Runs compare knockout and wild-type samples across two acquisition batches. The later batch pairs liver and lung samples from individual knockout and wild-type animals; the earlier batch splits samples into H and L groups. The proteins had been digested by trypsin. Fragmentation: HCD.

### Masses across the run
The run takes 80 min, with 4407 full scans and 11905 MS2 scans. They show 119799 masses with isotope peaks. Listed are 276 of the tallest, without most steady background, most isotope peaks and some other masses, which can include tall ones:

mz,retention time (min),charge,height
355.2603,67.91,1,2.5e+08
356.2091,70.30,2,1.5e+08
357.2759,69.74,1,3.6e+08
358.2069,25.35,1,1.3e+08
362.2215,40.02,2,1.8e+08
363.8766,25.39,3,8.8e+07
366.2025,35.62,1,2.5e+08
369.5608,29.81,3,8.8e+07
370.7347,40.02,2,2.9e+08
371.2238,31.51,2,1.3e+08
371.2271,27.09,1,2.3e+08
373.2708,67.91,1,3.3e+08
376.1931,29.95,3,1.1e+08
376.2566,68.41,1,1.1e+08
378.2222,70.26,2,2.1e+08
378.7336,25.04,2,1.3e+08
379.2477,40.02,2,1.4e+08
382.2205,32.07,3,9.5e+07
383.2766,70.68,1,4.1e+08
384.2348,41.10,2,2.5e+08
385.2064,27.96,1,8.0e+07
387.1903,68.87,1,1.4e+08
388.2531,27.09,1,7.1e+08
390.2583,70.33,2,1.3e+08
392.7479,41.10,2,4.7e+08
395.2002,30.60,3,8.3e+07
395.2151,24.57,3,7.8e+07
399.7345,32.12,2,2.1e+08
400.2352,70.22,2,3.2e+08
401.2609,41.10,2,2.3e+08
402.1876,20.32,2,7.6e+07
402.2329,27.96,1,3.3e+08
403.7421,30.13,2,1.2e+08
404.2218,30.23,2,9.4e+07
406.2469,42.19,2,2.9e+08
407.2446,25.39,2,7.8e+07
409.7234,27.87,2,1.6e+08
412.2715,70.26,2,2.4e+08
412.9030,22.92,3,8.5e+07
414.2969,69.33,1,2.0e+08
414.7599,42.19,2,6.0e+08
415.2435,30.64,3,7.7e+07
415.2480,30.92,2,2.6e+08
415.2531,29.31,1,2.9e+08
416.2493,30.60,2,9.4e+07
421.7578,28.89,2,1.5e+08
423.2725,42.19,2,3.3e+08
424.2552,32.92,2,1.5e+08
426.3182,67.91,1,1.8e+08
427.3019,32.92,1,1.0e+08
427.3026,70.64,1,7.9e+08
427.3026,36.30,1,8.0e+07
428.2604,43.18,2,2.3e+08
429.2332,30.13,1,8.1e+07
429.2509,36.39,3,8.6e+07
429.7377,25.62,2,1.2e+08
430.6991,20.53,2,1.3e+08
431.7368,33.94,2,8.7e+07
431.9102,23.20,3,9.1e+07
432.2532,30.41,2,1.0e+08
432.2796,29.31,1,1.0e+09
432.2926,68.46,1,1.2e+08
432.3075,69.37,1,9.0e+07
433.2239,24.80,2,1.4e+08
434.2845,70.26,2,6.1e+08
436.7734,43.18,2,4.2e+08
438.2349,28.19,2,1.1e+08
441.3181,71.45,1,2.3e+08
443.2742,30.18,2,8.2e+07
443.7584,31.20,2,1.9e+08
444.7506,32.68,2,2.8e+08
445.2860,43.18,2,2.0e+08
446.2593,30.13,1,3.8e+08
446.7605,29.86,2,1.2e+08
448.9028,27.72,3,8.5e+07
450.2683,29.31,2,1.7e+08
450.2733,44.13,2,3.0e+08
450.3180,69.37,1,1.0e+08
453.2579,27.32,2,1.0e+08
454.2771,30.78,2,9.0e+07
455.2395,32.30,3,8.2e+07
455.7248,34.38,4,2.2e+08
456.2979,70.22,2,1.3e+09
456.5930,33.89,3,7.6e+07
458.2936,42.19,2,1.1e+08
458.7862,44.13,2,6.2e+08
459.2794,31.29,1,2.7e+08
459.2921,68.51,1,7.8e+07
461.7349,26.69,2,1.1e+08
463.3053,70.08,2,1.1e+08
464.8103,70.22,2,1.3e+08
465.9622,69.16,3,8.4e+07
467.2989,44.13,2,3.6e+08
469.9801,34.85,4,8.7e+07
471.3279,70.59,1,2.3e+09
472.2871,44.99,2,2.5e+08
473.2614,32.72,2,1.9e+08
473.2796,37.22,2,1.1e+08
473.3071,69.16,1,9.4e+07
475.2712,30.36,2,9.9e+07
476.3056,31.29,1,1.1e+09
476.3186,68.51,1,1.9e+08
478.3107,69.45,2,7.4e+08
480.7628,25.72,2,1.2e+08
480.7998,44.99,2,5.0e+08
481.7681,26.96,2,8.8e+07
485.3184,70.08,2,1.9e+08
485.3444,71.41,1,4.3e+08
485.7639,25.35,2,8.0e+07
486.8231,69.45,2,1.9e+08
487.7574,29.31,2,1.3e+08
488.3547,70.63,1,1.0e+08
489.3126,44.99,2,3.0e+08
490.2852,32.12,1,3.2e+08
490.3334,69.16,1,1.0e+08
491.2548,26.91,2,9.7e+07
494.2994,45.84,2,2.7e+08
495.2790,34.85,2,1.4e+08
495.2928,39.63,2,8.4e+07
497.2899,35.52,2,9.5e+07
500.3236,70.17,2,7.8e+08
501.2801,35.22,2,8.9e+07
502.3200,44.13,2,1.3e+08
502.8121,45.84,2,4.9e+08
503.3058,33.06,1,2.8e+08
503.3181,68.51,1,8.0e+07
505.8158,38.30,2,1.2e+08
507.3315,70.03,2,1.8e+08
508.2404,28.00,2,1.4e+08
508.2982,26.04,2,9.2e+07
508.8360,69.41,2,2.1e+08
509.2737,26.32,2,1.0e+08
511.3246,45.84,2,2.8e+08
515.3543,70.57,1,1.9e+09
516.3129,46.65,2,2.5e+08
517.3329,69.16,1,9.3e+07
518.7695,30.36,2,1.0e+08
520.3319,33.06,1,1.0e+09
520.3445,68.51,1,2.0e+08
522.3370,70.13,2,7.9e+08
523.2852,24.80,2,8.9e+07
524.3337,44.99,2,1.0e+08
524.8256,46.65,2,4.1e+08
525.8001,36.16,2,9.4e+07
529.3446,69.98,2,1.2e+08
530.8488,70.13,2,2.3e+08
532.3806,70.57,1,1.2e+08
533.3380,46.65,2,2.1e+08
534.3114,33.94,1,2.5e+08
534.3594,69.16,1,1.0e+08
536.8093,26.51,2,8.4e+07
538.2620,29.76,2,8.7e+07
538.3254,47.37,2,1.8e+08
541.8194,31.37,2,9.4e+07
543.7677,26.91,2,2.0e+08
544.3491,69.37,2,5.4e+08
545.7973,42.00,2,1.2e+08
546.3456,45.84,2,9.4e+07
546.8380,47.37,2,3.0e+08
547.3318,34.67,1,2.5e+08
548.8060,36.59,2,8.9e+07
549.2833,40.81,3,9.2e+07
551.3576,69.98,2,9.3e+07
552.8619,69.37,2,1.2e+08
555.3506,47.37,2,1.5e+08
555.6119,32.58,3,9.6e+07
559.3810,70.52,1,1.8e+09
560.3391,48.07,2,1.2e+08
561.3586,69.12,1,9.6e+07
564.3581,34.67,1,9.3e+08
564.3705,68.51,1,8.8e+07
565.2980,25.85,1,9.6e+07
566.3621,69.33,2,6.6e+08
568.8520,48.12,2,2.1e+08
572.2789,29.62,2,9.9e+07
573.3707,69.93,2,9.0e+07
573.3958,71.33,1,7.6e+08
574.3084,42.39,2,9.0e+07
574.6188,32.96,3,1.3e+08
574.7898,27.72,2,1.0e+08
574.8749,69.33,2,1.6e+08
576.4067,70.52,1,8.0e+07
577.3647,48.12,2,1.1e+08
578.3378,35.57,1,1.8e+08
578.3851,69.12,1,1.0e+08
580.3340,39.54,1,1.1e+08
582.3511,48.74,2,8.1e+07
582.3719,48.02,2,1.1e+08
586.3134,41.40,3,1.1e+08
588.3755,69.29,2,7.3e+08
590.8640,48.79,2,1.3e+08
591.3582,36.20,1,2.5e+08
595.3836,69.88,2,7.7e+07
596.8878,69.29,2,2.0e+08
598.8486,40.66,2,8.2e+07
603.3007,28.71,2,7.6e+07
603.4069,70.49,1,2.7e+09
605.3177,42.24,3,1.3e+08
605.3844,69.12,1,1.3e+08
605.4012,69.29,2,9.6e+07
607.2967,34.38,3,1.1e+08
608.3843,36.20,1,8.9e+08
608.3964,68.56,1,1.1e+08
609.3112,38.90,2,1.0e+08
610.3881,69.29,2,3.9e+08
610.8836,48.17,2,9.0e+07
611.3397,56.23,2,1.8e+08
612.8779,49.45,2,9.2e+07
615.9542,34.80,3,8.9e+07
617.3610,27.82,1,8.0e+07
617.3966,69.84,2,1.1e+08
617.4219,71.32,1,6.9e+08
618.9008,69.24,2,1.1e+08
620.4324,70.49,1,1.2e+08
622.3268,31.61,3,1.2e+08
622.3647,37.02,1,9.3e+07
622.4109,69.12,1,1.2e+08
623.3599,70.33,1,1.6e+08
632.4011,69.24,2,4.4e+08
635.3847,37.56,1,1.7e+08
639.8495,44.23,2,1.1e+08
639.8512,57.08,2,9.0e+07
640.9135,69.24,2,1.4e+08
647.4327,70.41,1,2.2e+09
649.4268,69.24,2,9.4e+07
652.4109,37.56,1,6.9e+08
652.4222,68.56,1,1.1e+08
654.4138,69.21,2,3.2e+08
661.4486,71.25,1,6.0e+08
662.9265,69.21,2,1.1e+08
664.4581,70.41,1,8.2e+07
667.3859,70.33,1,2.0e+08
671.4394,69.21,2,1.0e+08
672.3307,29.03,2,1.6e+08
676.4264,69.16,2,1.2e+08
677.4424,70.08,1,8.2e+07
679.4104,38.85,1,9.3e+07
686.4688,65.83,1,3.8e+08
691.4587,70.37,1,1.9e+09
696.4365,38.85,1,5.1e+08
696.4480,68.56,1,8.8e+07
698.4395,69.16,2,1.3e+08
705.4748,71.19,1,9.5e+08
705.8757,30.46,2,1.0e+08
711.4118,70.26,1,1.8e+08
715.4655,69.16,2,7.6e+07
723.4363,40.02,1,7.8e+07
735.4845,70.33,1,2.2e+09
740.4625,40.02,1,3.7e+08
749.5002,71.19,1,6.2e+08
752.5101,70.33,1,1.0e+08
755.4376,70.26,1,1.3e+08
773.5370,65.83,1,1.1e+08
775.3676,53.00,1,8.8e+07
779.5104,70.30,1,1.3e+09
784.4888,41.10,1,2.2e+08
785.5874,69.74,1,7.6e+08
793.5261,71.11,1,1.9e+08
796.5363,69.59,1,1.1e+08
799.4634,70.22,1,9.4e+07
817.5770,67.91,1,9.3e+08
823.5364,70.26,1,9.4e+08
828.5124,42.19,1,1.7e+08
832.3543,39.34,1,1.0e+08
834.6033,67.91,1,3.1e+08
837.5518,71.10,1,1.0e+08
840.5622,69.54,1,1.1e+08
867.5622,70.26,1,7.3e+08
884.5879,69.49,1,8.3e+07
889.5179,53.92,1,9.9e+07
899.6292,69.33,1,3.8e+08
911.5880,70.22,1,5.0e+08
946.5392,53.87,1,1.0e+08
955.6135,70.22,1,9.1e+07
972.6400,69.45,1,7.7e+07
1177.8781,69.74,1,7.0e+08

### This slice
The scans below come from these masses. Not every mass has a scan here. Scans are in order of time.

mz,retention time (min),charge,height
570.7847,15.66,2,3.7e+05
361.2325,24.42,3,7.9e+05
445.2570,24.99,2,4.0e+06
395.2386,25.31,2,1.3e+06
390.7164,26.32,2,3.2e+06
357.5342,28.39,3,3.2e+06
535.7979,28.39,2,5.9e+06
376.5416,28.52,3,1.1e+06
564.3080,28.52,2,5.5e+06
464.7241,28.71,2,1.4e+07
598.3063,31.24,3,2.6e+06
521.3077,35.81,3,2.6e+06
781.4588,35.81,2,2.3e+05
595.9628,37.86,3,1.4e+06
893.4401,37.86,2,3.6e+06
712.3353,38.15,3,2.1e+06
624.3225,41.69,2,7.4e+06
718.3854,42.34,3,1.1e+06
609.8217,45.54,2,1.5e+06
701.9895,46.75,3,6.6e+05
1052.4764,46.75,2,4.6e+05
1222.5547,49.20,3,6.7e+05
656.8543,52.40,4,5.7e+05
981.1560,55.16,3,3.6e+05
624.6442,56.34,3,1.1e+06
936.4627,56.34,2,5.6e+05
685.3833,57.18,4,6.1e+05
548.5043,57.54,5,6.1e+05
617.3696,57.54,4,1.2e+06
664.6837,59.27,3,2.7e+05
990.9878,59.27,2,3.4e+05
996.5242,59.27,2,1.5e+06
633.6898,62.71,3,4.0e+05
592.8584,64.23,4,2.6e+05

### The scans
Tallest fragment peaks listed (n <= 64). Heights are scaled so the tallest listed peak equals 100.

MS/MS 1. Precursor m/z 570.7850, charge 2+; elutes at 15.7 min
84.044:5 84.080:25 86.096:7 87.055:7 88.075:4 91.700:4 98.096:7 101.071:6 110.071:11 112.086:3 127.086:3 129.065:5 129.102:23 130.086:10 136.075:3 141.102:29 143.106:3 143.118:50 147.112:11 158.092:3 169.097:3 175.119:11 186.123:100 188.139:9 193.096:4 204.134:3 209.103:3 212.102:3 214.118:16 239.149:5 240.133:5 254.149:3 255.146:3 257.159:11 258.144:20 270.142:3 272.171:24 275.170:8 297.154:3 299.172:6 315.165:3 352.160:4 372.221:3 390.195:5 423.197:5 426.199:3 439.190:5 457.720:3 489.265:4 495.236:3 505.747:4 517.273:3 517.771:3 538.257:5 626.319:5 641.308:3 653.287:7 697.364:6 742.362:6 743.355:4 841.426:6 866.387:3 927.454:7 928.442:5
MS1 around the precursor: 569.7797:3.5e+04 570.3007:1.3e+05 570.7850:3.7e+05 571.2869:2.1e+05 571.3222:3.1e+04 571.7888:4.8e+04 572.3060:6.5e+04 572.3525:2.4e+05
Proposed peptide: [Carbamidomethyl]-GVTEAHVDQK
Assignment confidence: fair
Marked peaks: 84.044 is Imm-E-H2O; 84.080 is Imm-K-NH3; 87.055 is a1; 101.071 is Imm-Q; 110.071 is Imm-H; 129.102 is y1-H2O; 130.086 is y1-NH3; 147.112 is y1; 186.123 is a2; 214.118 is b2; 257.159 is y2-H2O; 258.144 is y2-NH3; 275.170 is y2; 297.154 is b3-H2O; 315.165 is b3; 352.160 is HVD internal; 390.195 is y3; 423.197 is AHVD internal; 426.199 is b4-H2O; 439.190 is TEAH internal; 489.265 is y4; 626.319 is y5; 697.364 is y6; 866.387 is b8; 927.454 is y8

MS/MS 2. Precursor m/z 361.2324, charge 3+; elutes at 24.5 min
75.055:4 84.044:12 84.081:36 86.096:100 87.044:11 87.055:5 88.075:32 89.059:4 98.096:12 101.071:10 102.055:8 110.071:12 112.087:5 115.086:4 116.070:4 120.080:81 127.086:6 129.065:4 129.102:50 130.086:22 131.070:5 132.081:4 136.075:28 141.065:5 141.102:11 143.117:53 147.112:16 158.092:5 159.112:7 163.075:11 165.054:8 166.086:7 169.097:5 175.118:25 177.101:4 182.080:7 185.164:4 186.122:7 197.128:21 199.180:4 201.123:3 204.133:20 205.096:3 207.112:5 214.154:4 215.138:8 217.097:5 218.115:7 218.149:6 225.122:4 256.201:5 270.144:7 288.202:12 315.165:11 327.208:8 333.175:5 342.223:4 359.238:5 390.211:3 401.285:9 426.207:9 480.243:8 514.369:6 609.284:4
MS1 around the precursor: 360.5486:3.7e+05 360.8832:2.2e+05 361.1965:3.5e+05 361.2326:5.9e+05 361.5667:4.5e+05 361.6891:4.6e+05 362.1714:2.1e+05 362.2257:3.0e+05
Proposed peptide: [Carbamidomethyl]-RKPELILR
Assignment confidence: speculative
Also possible: [Carbamidomethyl]-RKPEIILR (speculative); RK[Carbamidomethyl]PELILR (speculative)
Marked peaks for the first candidate: 84.044 is Imm-E-H2O; 84.081 is Imm-K-NH3; 86.096 is Imm-L/I; 102.055 is Imm-E; 112.087 is Imm-R-NH3; 158.092 is y1-NH3; 175.118 is y1; 288.202 is y2; 342.223 is b2; 401.285 is y3; 514.369 is y4

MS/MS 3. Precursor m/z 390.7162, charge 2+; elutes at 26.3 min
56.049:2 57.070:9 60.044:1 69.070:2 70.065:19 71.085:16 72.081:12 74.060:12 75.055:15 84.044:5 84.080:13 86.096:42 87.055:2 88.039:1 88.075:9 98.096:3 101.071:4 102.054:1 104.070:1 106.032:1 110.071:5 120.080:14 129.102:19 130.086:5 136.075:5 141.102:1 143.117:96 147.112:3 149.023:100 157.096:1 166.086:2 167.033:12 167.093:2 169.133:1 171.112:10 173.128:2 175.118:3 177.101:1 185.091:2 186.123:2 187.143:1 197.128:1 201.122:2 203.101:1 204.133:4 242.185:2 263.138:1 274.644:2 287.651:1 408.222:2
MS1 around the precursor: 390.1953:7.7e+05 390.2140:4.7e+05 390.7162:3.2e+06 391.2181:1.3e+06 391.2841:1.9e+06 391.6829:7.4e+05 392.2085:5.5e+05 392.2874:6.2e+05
Proposed peptide: GITTGFGK
Assignment confidence: speculative
Marked peaks: 74.060 is Imm-T; 84.080 is Imm-K-NH3; 86.096 is Imm-L/I; 120.080 is Imm-F; 129.102 is y1-H2O; 130.086 is y1-NH3; 143.117 is a2; 147.112 is y1; 171.112 is b2; 186.123 is y2-H2O; 204.133 is y2; 408.222 is y4

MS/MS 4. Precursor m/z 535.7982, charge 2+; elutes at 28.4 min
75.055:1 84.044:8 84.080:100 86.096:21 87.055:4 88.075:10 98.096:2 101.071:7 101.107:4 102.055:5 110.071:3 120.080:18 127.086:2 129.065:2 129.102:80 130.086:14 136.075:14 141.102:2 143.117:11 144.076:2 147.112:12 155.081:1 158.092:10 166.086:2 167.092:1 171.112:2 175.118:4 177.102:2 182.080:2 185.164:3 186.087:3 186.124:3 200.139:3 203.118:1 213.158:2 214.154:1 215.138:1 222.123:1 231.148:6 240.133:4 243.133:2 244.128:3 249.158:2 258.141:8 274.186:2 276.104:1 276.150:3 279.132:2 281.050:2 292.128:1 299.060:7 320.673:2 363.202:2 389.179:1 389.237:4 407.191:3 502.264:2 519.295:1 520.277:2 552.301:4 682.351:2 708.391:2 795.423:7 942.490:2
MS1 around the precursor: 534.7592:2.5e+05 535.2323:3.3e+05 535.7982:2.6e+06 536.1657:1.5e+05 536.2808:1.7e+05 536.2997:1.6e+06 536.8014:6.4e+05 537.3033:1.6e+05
Proposed peptide: KFSGVYLEK
Assignment confidence: firm
Marked peaks: 84.044 is Imm-E-H2O; 84.080 is Imm-K-NH3; 86.096 is Imm-L/I; 101.107 is a1; 102.055 is Imm-E; 120.080 is Imm-F; 129.102 is y1-H2O; 130.086 is y1-NH3; 136.075 is Imm-Y; 147.112 is y1; 244.128 is SGV internal; 258.141 is y2-H2O; 292.128 is FSG internal; 363.202 is b3; 389.237 is y3; 407.191 is SGVY internal; 502.264 is b5-NH3; 519.295 is b5; 552.301 is y4; 682.351 is b6; 708.391 is y6; 795.423 is y7; 942.490 is y8

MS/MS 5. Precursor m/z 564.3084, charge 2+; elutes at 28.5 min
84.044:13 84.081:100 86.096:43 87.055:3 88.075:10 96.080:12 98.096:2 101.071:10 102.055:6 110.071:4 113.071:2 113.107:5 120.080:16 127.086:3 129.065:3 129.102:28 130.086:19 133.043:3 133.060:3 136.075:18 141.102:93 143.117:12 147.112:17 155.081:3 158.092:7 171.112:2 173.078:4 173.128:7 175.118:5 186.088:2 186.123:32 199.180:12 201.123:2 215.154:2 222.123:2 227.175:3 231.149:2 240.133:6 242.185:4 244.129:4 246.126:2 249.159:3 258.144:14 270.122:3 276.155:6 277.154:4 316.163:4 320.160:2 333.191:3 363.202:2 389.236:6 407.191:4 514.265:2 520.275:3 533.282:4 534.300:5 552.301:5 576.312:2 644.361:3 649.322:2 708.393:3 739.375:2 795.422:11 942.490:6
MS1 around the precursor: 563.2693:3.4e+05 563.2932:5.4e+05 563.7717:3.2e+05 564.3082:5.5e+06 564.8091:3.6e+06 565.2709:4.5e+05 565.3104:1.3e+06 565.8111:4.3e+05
Compared with scan 4, the neutral mass is about 57.02 Da heavier. The peaks in common include that scan's y1, y3, y4, y6, y7 and y8. Moved by the same mass: that scan's b5 to 576.312, b6 to 739.375.
Proposed peptide: [Carbamidomethyl]-KFSGVYLEK
Assignment confidence: good
Marked peaks: 84.044 is Imm-E-H2O; 84.081 is Imm-K-NH3; 86.096 is Imm-L/I; 102.055 is Imm-E; 120.080 is Imm-F; 129.102 is y1-H2O; 130.086 is y1-NH3; 136.075 is Imm-Y; 147.112 is y1; 186.123 is b1; 244.129 is SGV internal; 258.144 is y2-H2O; 276.155 is y2; 316.163 is b2-NH3; 320.160 is GVY internal; 333.191 is b2; 389.236 is y3; 407.191 is SGVY internal; 552.301 is y4; 576.312 is b5; 708.393 is y6; 739.375 is b6; 795.422 is y7; 942.490 is y8

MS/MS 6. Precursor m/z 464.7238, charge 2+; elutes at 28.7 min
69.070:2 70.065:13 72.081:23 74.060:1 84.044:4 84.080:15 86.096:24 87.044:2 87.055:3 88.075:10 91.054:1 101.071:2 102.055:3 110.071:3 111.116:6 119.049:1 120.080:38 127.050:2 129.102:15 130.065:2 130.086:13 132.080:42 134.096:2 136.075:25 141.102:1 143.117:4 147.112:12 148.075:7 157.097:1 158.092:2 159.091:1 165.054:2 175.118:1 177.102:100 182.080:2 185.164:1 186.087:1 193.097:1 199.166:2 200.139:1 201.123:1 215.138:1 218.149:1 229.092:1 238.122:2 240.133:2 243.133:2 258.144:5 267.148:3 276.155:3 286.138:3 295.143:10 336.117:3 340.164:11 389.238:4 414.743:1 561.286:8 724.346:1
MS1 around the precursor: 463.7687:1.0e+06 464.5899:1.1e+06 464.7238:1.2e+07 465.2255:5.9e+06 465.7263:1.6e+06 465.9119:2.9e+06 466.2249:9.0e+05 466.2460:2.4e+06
Proposed peptide: [Carbamidomethyl]-FYGDLEK
Assignment confidence: fair
Marked peaks: 84.044 is Imm-E-H2O; 84.080 is Imm-K-NH3; 86.096 is Imm-L/I; 102.055 is Imm-E; 120.080 is Imm-F; 129.102 is y1-H2O; 130.086 is y1-NH3; 136.075 is Imm-Y; 147.112 is y1; 177.102 is a1; 215.138 is LE-CO internal; 243.133 is LE internal; 258.144 is y2-H2O; 276.155 is y2; 286.138 is GDL internal; 336.117 is YGD internal; 340.164 is a2; 389.238 is y3; 561.286 is y5; 724.346 is y6

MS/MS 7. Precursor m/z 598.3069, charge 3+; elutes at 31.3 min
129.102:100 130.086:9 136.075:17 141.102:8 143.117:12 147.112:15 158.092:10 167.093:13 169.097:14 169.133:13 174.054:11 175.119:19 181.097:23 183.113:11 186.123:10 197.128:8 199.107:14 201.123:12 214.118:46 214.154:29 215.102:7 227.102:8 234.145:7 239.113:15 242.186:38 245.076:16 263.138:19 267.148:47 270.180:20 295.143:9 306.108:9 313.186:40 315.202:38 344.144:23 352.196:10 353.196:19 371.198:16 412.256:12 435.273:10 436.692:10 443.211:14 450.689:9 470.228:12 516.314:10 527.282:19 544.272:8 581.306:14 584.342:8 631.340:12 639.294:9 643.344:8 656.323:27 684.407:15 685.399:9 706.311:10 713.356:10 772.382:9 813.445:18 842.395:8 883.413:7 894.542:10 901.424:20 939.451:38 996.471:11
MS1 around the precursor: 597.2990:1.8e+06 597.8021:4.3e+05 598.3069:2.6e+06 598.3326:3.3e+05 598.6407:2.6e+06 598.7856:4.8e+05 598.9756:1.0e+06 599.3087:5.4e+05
Proposed peptide: [Carbamidomethyl]-VGVVDEVVPEDQVHSK
Assignment confidence: fair
Marked peaks: 129.102 is a1; 130.086 is y1-NH3; 147.112 is y1; 186.123 is a2; 214.118 is b2; 234.145 is y2; 313.186 is b3; 344.144 is VDE internal; 353.196 is y3-H2O; 412.256 is b4; 443.211 is VVDE internal; 470.228 is y8++; 527.282 is b5; 581.306 is y5-NH3; 656.323 is b6; 706.311 is PEDQVH internal; 713.356 is y6; 842.395 is y7; 939.451 is y8

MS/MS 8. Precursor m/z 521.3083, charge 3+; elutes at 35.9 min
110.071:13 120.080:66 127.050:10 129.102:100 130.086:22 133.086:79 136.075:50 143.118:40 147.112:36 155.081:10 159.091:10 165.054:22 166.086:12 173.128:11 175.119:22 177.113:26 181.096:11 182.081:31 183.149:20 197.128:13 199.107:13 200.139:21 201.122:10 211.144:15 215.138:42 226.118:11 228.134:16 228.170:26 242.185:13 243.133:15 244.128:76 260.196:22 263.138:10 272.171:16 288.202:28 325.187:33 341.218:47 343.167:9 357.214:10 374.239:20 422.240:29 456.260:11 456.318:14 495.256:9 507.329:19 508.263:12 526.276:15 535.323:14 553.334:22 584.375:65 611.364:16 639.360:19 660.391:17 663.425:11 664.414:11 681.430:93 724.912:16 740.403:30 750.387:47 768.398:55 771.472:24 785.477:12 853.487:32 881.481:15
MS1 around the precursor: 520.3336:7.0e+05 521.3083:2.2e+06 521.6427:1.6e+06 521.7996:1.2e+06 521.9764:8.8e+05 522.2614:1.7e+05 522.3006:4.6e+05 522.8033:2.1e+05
Proposed peptide: IEGRPGASLPPLNLK
Assignment confidence: firm
Marked peaks: 129.102 is y1-H2O; 130.086 is y1-NH3; 147.112 is y1; 215.138 is a2; 226.118 is PGA internal; 242.185 is y2-H2O; 243.133 is b2; 260.196 is y2; 325.187 is PLN internal; 341.218 is y6++; 357.214 is y3-NH3; 374.239 is y3; 422.240 is PPLN internal; 456.260 is b4; 535.323 is PPLNL internal; 584.375 is y5; 660.391 is y13++; 681.430 is y6; 724.912 is y14++; 740.403 is a8; 750.387 is b8-H2O; 768.398 is b8; 853.487 is a9; 881.481 is b9

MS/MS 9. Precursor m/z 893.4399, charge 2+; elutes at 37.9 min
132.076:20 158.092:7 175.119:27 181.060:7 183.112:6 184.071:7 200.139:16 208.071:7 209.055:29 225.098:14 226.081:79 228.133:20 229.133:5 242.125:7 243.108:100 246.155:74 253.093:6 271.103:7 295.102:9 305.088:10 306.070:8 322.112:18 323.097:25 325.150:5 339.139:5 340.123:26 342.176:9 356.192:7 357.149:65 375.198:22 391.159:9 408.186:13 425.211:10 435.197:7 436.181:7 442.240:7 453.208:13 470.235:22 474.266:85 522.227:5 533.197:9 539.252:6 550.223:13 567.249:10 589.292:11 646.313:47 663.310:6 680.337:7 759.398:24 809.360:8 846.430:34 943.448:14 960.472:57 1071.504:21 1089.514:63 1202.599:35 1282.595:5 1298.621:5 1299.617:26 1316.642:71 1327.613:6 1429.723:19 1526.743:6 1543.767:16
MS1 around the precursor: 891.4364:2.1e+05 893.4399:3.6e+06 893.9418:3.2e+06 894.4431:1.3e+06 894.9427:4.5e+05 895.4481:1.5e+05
Proposed peptide: NQNINLENSLGDVEAR
Assignment confidence: firm
Marked peaks: 158.092 is y1-NH3; 175.119 is y1; 200.139 is NI-CO internal; 225.098 is b2-H2O; 226.081 is b2-NH3; 228.133 is NI internal; 243.108 is b2; 246.155 is y2; 339.139 is b3-H2O; 340.123 is b3-NH3; 342.176 is NIN internal; 356.192 is QNI internal; 357.149 is b3; 375.198 is y3; 442.240 is a4; 453.208 is b4-NH3; 470.235 is b4; 474.266 is y4; 567.249 is b5-NH3; 589.292 is y5; 646.313 is y6; 680.337 is b6-NH3; 759.398 is y7; 846.430 is y8; 943.448 is y9-NH3; 960.472 is y9; 1071.504 is y10-H2O; 1089.514 is y10; 1202.599 is y11; 1298.621 is y12-H2O; 1299.617 is y12-NH3; 1316.642 is y12; 1429.723 is y13; 1526.743 is y14-NH3; 1543.767 is y14

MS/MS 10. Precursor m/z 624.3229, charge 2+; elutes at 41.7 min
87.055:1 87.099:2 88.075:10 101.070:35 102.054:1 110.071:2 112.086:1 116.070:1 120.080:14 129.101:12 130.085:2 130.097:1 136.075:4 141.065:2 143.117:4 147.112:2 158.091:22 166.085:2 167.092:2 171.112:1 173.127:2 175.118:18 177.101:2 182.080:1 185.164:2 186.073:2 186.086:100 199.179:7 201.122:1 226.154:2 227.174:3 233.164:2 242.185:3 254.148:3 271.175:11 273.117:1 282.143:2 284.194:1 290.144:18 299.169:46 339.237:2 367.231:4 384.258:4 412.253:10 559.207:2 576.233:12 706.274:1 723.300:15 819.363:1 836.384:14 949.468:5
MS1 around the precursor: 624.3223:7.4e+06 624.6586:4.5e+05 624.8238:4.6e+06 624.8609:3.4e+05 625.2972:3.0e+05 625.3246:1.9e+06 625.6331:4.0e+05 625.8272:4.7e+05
Proposed peptide: [Carbamidomethyl]-AGLILFGNDDR
Assignment confidence: fair
Marked peaks: 87.055 is Imm-N; 101.070 is a1; 112.086 is Imm-R-NH3; 120.080 is Imm-F; 143.117 is GL-CO internal; 158.091 is a2; 171.112 is GL internal; 175.118 is y1; 186.086 is b2; 199.179 is LI-CO internal; 227.174 is LI internal; 271.175 is a3; 273.117 is y2-NH3; 284.194 is GLI internal; 290.144 is y2; 299.169 is b3; 384.258 is a4; 412.253 is b4; 559.207 is y5-NH3; 576.233 is y5; 706.274 is y6-NH3; 723.300 is y6; 819.363 is y7-NH3; 836.384 is y7; 949.468 is y8

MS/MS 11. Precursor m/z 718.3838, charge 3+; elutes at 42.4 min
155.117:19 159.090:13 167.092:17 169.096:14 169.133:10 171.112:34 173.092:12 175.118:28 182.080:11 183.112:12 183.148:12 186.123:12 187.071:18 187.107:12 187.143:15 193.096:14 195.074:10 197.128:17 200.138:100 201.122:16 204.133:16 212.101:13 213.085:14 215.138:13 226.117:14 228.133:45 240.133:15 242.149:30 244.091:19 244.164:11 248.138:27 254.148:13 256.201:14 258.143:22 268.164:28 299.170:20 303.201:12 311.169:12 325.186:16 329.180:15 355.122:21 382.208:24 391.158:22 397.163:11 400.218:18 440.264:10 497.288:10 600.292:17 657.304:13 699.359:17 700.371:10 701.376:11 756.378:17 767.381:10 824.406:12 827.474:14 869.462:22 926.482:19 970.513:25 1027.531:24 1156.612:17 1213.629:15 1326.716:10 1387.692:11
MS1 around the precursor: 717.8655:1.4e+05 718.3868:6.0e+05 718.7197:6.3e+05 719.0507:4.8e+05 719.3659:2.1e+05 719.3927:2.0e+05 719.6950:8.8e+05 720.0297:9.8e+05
Proposed peptide: [Carbamidomethyl]-AVATLQGEGLSVTGIVC[Carbamidomethyl]HVGK
Assignment confidence: fair
Marked peaks: 186.123 is y2-H2O; 187.107 is y2-NH3; 200.138 is a2; 204.133 is y2; 228.133 is b2; 240.133 is GLS-H2O internal; 244.091 is GEG internal; 258.143 is GLS internal; 299.170 is b3; 303.201 is y3; 382.208 is b4-H2O; 397.163 is VC[Carbamidomethyl]H internal; 400.218 is b4; 440.264 is y4; 600.292 is y5; 699.359 is y6; 869.462 is y8; 970.513 is y9; 1156.612 is y11; 1326.716 is y13

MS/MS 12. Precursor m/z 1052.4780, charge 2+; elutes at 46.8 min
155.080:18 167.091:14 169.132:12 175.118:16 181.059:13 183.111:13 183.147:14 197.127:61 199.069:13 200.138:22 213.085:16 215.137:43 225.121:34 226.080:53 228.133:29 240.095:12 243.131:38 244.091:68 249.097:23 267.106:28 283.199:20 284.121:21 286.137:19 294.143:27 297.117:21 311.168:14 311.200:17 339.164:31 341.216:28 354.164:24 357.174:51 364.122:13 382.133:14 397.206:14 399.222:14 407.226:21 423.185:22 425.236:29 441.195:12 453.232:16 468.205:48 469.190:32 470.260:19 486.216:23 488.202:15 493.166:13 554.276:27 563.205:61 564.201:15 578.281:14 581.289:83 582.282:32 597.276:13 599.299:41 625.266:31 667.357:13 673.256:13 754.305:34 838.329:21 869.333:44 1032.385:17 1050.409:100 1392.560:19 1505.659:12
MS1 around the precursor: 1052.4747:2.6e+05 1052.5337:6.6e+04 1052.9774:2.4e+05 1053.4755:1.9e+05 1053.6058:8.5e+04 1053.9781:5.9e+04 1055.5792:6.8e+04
Proposed peptide: EIENLILNDPDFQHEDY
Assignment confidence: good
Marked peaks: 215.137 is a2; 225.121 is b2-H2O; 243.131 is b2; 339.164 is IEN-H2O internal; 341.216 is NLI internal; 354.164 is b3-H2O; 357.174 is IEN internal; 364.122 is HED-H2O internal; 382.133 is HED internal; 468.205 is b4-H2O; 469.190 is b4-NH3; 470.260 is IENL internal; 486.216 is b4; 563.205 is y4; 581.289 is b5-H2O; 599.299 is b5; 625.266 is PDFQH internal; 673.256 is y5-H2O; 754.305 is PDFQHE internal; 838.329 is y6; 1050.409 is y8; 1392.560 is y11

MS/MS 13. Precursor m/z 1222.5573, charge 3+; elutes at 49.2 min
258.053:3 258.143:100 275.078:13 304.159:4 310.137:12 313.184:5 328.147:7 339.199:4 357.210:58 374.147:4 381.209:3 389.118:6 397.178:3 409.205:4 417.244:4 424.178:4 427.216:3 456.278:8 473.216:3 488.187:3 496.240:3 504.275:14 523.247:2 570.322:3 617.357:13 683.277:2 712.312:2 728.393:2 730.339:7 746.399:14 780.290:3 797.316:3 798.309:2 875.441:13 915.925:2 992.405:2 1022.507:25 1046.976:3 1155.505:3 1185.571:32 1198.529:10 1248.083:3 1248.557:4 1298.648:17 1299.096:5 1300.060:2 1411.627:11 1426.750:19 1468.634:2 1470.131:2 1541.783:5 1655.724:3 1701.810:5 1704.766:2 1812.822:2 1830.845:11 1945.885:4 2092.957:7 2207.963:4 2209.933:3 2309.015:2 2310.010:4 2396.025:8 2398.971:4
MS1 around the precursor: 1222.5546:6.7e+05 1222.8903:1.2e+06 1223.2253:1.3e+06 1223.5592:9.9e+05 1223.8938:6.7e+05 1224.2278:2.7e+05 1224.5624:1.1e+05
Proposed peptide: [Carbamidomethyl]-TVVVNC[Carbamidomethyl]NPETVSTDFDEC[Carbamidomethyl]DKLYFEELSLER
Assignment confidence: fair
Marked peaks: 258.143 is b2; 275.078 is NC[Carbamidomethyl] internal; 304.159 is y2; 310.137 is PET-H2O internal; 313.184 is VVN internal; 328.147 is PET internal; 339.199 is b3-H2O; 357.210 is b3; 374.147 is VNC[Carbamidomethyl] internal; 389.118 is NC[Carbamidomethyl]N internal; 417.244 is y3; 427.216 is PETV internal; 456.278 is b4; 473.216 is VVNC[Carbamidomethyl] internal; 488.187 is VNC[Carbamidomethyl]N internal; 504.275 is y4; 570.322 is b5; 617.357 is y5; 728.393 is y6-H2O; 746.399 is y6; 875.441 is y7; 915.925 is y14++; 1022.507 is y8; 1046.976 is y16++; 1185.571 is y9; 1198.529 is y19++; 1298.648 is y10; 1411.627 is y23++; 1426.750 is y11; 1541.783 is y12; 1701.810 is y13; 1704.766 is y28++; 1812.822 is y14-H2O; 1830.845 is y14; 1945.885 is y15; 2092.957 is y16; 2207.963 is y17; 2309.015 is y18; 2310.010 is y18 M+1; 2396.025 is y19

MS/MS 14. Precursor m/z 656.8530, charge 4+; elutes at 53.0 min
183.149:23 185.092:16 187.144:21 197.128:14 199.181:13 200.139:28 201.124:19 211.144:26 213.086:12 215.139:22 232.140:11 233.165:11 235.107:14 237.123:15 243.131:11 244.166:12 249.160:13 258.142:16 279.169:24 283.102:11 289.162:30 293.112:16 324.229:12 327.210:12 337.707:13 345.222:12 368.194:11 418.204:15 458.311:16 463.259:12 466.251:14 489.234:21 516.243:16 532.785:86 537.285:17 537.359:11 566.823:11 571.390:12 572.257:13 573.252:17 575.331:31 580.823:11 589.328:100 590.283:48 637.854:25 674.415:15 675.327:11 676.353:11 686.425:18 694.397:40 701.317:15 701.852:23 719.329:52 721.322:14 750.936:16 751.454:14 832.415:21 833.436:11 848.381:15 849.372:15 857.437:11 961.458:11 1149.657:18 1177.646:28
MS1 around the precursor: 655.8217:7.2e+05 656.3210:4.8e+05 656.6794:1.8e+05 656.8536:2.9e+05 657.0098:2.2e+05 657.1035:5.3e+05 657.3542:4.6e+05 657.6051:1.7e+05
Proposed peptide: [Carbamidomethyl]-RIPLHFENIPLLYEIETAENR
Assignment confidence: fair
Marked peaks: 183.149 is IP-CO internal; 211.144 is IP internal; 215.139 is EI-CO internal; 243.131 is EI internal; 289.162 is y2; 293.112 is YE internal; 324.229 is IPL internal; 327.210 is b2; 337.707 is b5++; 418.204 is y3; 489.234 is y4; 532.785 is b8++; 589.328 is b9++; 590.283 is y5; 637.854 is b10++; 674.415 is b5; 694.397 is b11++; 701.317 is y6-H2O; 719.329 is y6; 750.936 is b12++; 832.415 is y7; 961.458 is y8; 1149.657 is a9; 1177.646 is b9

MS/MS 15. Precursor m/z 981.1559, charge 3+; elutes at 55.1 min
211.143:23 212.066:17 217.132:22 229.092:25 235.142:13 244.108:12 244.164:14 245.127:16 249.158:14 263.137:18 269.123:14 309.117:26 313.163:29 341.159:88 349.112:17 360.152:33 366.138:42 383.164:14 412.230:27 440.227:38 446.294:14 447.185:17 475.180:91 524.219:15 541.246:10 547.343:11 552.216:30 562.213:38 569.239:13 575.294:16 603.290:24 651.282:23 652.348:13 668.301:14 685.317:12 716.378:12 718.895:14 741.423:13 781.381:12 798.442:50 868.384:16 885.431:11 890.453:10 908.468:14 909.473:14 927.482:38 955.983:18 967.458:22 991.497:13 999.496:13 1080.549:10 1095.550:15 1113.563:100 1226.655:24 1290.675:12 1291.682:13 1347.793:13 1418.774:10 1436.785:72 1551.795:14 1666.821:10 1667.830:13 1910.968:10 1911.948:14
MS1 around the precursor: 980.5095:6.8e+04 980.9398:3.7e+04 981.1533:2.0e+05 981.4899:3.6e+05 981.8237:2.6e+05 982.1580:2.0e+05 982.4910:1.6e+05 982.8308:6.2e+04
Proposed peptide: NNPGWVYISPFDDPLIWEGH[Carbamidomethyl]TSLVK
Assignment confidence: good
Marked peaks: 211.143 is PL internal; 212.066 is b2-NH3; 217.132 is PF-CO internal; 229.092 is b2; 235.142 is VY-CO internal; 244.108 is GW internal; 245.127 is PF internal; 263.137 is VY internal; 269.123 is NPG internal; 309.117 is b3-NH3; 341.159 is PGW internal; 360.152 is PFD internal; 366.138 is b4-NH3; 383.164 is b4; 440.227 is PGWV internal; 446.294 is y4; 447.185 is SPFD internal; 475.180 is PFDD internal; 541.246 is a5; 547.343 is y5; 552.216 is b5-NH3; 569.239 is b5; 603.290 is PGWVY internal; 651.282 is b6-NH3; 668.301 is b6; 685.317 is PFDDPL internal; 716.378 is PGWVYI internal; 718.895 is y12++; 741.423 is y6; 798.442 is y7; 909.473 is y8-H2O; 927.482 is y8; 955.983 is y16++; 999.496 is y17++; 1095.550 is y9-H2O; 1113.563 is y9; 1226.655 is y10; 1418.774 is y12-H2O; 1436.785 is y12; 1551.795 is y13; 1666.821 is y14; 1667.830 is y14 M+1; 1910.968 is y16

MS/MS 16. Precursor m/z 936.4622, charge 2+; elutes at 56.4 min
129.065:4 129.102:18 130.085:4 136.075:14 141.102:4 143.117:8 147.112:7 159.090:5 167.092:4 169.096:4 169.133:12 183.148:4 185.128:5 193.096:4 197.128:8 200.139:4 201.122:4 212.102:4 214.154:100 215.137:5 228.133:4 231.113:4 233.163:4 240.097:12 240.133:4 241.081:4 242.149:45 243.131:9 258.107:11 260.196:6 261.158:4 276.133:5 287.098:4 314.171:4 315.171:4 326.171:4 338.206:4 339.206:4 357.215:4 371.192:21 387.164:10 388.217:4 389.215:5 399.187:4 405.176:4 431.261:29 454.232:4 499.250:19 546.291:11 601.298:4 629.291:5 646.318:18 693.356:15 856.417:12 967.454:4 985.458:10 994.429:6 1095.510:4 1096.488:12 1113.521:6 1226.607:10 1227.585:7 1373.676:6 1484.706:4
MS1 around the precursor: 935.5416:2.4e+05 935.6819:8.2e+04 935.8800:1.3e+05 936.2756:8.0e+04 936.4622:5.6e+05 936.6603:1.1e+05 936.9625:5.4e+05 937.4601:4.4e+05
Proposed peptide: [Carbamidomethyl]-ALEQFLQEYFDGNLK
Assignment confidence: good
Marked peaks: 129.065 is b1; 129.102 is y1-H2O; 130.085 is y1-NH3; 136.075 is Imm-Y; 147.112 is y1; 200.139 is NL-CO internal; 214.154 is a2; 215.137 is LE-CO internal; 228.133 is NL internal; 233.163 is FL-CO internal; 240.097 is EQ-H2O internal; 242.149 is b2; 243.131 is LE internal; 258.107 is EQ internal; 260.196 is y2; 261.158 is FL internal; 276.133 is QF internal; 287.098 is DGN internal; 357.215 is y3-NH3; 371.192 is b3; 387.164 is EQF-H2O internal; 389.215 is QFL internal; 405.176 is EQF internal; 431.261 is y4; 499.250 is b4; 546.291 is y5; 629.291 is b5-NH3; 646.318 is b5; 693.356 is y6; 856.417 is y7; 967.454 is y8-H2O; 985.458 is y8; 1095.510 is y9-H2O; 1096.488 is y9-NH3; 1113.521 is y9; 1226.607 is y10; 1373.676 is y11; 1484.706 is y12-NH3

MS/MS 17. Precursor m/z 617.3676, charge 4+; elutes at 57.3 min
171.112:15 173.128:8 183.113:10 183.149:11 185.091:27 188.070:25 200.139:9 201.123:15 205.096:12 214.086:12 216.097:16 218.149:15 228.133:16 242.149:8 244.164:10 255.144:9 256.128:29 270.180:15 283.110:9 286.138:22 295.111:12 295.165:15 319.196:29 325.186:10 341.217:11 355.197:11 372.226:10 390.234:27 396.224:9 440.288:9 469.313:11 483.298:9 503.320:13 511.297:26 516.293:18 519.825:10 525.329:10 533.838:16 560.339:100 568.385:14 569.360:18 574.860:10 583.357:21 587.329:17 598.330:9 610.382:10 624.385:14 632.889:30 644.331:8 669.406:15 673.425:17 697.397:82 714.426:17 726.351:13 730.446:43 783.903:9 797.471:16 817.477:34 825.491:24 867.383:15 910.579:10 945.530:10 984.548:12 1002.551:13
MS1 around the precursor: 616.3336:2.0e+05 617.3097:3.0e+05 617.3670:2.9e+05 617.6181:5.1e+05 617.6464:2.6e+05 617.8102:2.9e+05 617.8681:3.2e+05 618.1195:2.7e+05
Proposed peptide: [Acetyl]-AAAVRSVKGLVAVVTGGASGLGLATAK
Assignment confidence: firm
Marked peaks: 171.112 is AV internal; 185.091 is b2; 200.139 is y2-H2O; 201.123 is y2-NH3; 216.097 is TGG internal; 218.149 is y2; 228.133 is a3; 242.149 is AAV internal; 256.128 is b3; 270.180 is GLV internal; 319.196 is y3; 341.217 is GLVA internal; 355.197 is b4; 372.226 is y4-H2O; 390.234 is y4; 503.320 is y5; 511.297 is b5; 560.339 is y6; 583.357 is b12++; 598.330 is b6; 632.889 is b13++; 669.406 is a7; 673.425 is y7; 697.397 is b7; 730.446 is y8; 817.477 is y9; 825.491 is b8; 945.530 is y11; 984.548 is y12-H2O; 1002.551 is y12

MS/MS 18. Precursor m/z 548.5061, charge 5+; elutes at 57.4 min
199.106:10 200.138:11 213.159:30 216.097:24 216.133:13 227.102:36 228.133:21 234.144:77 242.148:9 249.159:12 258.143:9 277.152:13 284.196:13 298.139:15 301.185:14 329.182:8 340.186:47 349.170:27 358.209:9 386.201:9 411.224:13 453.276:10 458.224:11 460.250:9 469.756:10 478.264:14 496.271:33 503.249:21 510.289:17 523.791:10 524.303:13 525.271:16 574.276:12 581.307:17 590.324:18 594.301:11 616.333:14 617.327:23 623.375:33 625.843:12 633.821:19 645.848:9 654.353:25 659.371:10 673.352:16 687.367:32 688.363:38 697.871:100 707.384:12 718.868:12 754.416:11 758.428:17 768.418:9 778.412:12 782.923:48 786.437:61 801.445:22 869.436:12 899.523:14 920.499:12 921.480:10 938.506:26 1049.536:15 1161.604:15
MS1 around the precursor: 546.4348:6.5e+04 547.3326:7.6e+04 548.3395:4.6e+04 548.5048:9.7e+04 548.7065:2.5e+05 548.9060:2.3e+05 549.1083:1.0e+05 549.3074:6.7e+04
Proposed peptide: unassigned

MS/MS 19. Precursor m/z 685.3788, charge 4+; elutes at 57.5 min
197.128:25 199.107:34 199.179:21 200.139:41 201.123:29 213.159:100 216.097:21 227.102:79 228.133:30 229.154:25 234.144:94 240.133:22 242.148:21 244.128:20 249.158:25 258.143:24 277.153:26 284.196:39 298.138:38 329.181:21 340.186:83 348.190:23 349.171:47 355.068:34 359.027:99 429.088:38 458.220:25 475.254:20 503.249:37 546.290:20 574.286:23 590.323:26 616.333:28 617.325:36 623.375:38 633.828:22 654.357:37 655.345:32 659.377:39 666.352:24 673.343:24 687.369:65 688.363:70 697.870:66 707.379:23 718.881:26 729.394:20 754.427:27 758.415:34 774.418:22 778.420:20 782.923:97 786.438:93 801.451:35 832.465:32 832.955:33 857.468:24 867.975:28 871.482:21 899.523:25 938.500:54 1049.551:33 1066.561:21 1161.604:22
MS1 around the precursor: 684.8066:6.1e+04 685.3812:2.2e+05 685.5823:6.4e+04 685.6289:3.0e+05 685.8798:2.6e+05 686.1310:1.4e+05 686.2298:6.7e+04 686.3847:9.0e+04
Proposed peptide: IVAPELYIAVGISGAIQH[Carbamidomethyl]LAGMKDSK
Assignment confidence: speculative
Marked peaks: 213.159 is b2; 216.097 is SGA internal; 228.133 is AVG internal; 234.144 is y2; 240.133 is GIS-H2O internal; 242.148 is GAI internal; 258.143 is GIS internal; 284.196 is b3; 298.138 is APE internal; 329.181 is ISGA internal; 340.186 is PEL internal; 348.190 is YIA internal; 349.171 is y3; 503.249 is PELY internal; 616.333 is PELYI internal; 623.375 is b6; 633.828 is y11-H2O++; 687.369 is PELYIA internal; 786.438 is b7; 899.523 is b8; 1049.551 is y20-H2O++

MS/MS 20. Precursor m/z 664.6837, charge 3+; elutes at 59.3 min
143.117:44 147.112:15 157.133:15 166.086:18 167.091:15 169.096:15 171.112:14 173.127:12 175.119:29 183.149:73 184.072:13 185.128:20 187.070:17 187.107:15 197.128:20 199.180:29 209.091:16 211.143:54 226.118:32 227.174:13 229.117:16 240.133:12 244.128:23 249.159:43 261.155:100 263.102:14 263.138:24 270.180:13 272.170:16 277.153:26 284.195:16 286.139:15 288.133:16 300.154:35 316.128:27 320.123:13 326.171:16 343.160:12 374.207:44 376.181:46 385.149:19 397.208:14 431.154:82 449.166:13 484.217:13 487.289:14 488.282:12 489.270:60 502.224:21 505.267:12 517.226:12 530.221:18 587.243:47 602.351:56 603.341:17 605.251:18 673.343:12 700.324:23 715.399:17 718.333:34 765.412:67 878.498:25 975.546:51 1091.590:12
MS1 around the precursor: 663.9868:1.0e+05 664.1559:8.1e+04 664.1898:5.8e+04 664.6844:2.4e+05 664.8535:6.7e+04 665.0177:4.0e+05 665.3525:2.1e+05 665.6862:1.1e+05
Proposed peptide: EGFDVGIIADPLYILDNK
Assignment confidence: firm
Marked peaks: 143.117 is GI-CO internal; 147.112 is y1; 157.133 is IA-CO internal; 171.112 is GI internal; 183.149 is PL-CO internal; 185.128 is IA internal; 187.070 is b2; 199.180 is II-CO internal; 211.143 is PL internal; 227.174 is II internal; 229.117 is LD internal; 244.128 is y2-NH3; 249.159 is LY-CO internal; 261.155 is y2; 263.102 is FD internal; 270.180 is VGI internal; 277.153 is LY internal; 284.195 is GII internal; 300.154 is IAD internal; 316.128 is b3-H2O; 320.123 is GFD internal; 326.171 is DPL internal; 343.160 is LDN internal; 374.207 is y6-H2O++; 376.181 is y3; 397.208 is IADP internal; 431.154 is b4-H2O; 449.166 is b4; 487.289 is PLYI internal; 488.282 is y8++; 489.270 is y4; 505.267 is YILD internal; 530.221 is b5-H2O; 587.243 is b6-H2O; 602.351 is y5; 605.251 is b6; 700.324 is b7-H2O; 715.399 is PLYILD internal; 718.333 is b7; 765.412 is y6; 878.498 is y7; 975.546 is y8

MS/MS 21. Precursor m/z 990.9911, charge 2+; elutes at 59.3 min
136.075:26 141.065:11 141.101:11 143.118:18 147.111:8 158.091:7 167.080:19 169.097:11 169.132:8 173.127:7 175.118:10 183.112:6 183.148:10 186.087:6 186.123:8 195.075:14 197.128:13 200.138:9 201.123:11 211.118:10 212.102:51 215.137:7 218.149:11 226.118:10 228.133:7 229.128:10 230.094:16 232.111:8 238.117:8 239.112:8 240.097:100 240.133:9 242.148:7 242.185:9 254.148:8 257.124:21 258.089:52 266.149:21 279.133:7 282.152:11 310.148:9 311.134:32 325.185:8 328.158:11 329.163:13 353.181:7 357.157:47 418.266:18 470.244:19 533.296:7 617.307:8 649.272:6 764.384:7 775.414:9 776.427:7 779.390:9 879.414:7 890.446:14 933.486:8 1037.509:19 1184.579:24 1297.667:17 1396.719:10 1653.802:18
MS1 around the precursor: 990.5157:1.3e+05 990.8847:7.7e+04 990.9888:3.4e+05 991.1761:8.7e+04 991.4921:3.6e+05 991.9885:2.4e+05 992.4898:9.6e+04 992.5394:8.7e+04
Proposed peptide: [Carbamidomethyl]-QAAPC[Carbamidomethyl]VLFFDELDSIAK
Assignment confidence: fair
Marked peaks: 141.101 is AP-CO internal; 147.111 is y1; 158.091 is a1; 169.097 is AP internal; 186.087 is b1; 200.138 is y2-H2O; 201.123 is y2-NH3; 218.149 is y2; 229.128 is a2; 230.094 is PC[Carbamidomethyl]-CO internal; 239.112 is b2-H2O; 240.097 is b2-NH3; 240.133 is AAP internal; 257.124 is b2; 258.089 is PC[Carbamidomethyl] internal; 310.148 is b3-H2O; 311.134 is b3-NH3; 328.158 is b3; 357.157 is PC[Carbamidomethyl]V internal; 418.266 is y4; 470.244 is PC[Carbamidomethyl]VL internal; 533.296 is y5; 617.307 is PC[Carbamidomethyl]VLF internal; 775.414 is y7; 779.390 is b7-H2O; 890.446 is y8; 1037.509 is y9; 1184.579 is y10; 1297.667 is y11; 1396.719 is y12; 1653.802 is y14

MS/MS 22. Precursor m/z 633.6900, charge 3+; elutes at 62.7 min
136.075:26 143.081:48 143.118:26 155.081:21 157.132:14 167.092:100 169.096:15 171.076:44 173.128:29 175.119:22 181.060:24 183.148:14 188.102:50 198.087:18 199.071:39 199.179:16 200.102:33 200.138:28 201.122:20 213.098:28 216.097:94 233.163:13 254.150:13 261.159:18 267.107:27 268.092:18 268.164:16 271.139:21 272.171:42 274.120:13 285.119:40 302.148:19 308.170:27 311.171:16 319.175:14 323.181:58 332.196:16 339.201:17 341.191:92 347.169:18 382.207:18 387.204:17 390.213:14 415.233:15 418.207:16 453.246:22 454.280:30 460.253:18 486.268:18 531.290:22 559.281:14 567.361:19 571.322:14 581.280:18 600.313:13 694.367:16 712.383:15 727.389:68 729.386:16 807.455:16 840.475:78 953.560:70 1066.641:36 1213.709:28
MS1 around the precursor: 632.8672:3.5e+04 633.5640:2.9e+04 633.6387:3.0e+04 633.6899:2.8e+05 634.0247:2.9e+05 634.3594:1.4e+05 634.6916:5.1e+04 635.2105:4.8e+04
Proposed peptide: NTSLAGAAFLLLC[Carbamidomethyl]LLH[Carbamidomethyl]K
Assignment confidence: fair
Marked peaks: 188.102 is a2; 198.087 is b2-H2O; 199.071 is b2-NH3; 200.102 is AGA internal; 216.097 is b2; 271.139 is AGAA internal; 285.119 is b3-H2O; 323.181 is y2-H2O; 332.196 is AFL internal; 341.191 is y2; 347.169 is GAAF internal; 387.204 is LLC[Carbamidomethyl] internal; 454.280 is y3; 567.361 is y4; 727.389 is y5; 840.475 is y6; 953.560 is y7; 1066.641 is y8; 1213.709 is y9

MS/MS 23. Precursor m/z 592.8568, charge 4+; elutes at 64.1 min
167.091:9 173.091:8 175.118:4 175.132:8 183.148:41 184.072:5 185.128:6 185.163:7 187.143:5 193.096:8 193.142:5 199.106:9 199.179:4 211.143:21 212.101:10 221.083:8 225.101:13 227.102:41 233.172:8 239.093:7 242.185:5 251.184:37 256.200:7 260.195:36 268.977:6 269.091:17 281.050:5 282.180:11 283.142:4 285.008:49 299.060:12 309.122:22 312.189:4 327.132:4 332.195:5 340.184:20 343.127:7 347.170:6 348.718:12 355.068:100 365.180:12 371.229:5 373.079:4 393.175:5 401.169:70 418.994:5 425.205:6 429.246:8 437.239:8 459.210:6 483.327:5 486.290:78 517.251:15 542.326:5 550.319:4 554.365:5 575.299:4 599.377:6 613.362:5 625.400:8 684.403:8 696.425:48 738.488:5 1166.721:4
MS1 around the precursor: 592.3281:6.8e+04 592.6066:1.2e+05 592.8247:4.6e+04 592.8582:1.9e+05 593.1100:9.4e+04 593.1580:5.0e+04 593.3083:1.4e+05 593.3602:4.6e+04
Proposed peptide: ATGYPLAFIAAKIALGIPLPEIK at M+1
Assignment confidence: good
Marked peaks: 173.091 is b2; 212.101 is b3-H2O; 242.185 is y2-H2O; 260.195 is y2; 282.180 is PLA internal; 332.195 is LAF internal; 340.184 is LPE internal; 348.718 is y6++; 365.180 is a4; 371.229 is y3-H2O; 393.175 is b4; 429.246 is PLAF internal; 437.239 is PLPE internal; 486.290 is y4; 550.319 is PLPEI internal; 599.377 is y5; 696.425 is y6

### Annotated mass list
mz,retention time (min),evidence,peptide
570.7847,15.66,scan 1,[Carbamidomethyl]-GVTEAHVDQK (uncertain)
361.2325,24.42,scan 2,[Carbamidomethyl]-RKPELILR (only a guess)
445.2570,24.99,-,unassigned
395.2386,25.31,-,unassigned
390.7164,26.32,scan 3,GITTGFGK (only a guess)
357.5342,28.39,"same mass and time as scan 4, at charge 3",KFSGVYLEK
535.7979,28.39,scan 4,KFSGVYLEK
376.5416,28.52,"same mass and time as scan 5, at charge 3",[Carbamidomethyl]-KFSGVYLEK
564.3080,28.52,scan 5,[Carbamidomethyl]-KFSGVYLEK
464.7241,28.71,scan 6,[Carbamidomethyl]-FYGDLEK (uncertain)
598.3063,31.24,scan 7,[Carbamidomethyl]-VGVVDEVVPEDQVHSK (uncertain)
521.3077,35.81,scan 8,IEGRPGASLPPLNLK
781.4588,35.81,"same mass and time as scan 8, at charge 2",IEGRPGASLPPLNLK
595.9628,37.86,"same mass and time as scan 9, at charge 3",NQNINLENSLGDVEAR
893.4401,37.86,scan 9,NQNINLENSLGDVEAR
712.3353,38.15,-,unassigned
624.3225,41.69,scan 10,[Carbamidomethyl]-AGLILFGNDDR (uncertain)
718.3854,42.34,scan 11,[Carbamidomethyl]-AVATLQGEGLSVTGIVC[Carbamidomethyl]HVGK (uncertain)
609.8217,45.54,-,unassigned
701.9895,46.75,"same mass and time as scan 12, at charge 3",EIENLILNDPDFQHEDY
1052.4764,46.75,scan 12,EIENLILNDPDFQHEDY
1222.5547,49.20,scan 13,[Carbamidomethyl]-TVVVNC[Carbamidomethyl]NPETVSTDFDEC[Carbamidomethyl]DKLYFEELSLER (uncertain)
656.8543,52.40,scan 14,[Carbamidomethyl]-RIPLHFENIPLLYEIETAENR (uncertain)
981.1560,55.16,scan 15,NNPGWVYISPFDDPLIWEGH[Carbamidomethyl]TSLVK
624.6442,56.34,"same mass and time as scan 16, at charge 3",[Carbamidomethyl]-ALEQFLQEYFDGNLK
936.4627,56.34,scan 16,[Carbamidomethyl]-ALEQFLQEYFDGNLK
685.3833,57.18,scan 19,IVAPELYIAVGISGAIQH[Carbamidomethyl]LAGMKDSK (only a guess)
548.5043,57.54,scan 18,unassigned
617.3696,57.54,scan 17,[Acetyl]-AAAVRSVKGLVAVVTGGASGLGLATAK
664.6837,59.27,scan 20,EGFDVGIIADPLYILDNK
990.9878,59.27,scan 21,[Carbamidomethyl]-QAAPC[Carbamidomethyl]VLFFDELDSIAK (uncertain)
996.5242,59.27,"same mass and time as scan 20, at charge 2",EGFDVGIIADPLYILDNK
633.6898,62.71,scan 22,NTSLAGAAFLLLC[Carbamidomethyl]LLH[Carbamidomethyl]K (uncertain)
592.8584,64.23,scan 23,ATGYPLAFIAAKIALGIPLPEIK at M+1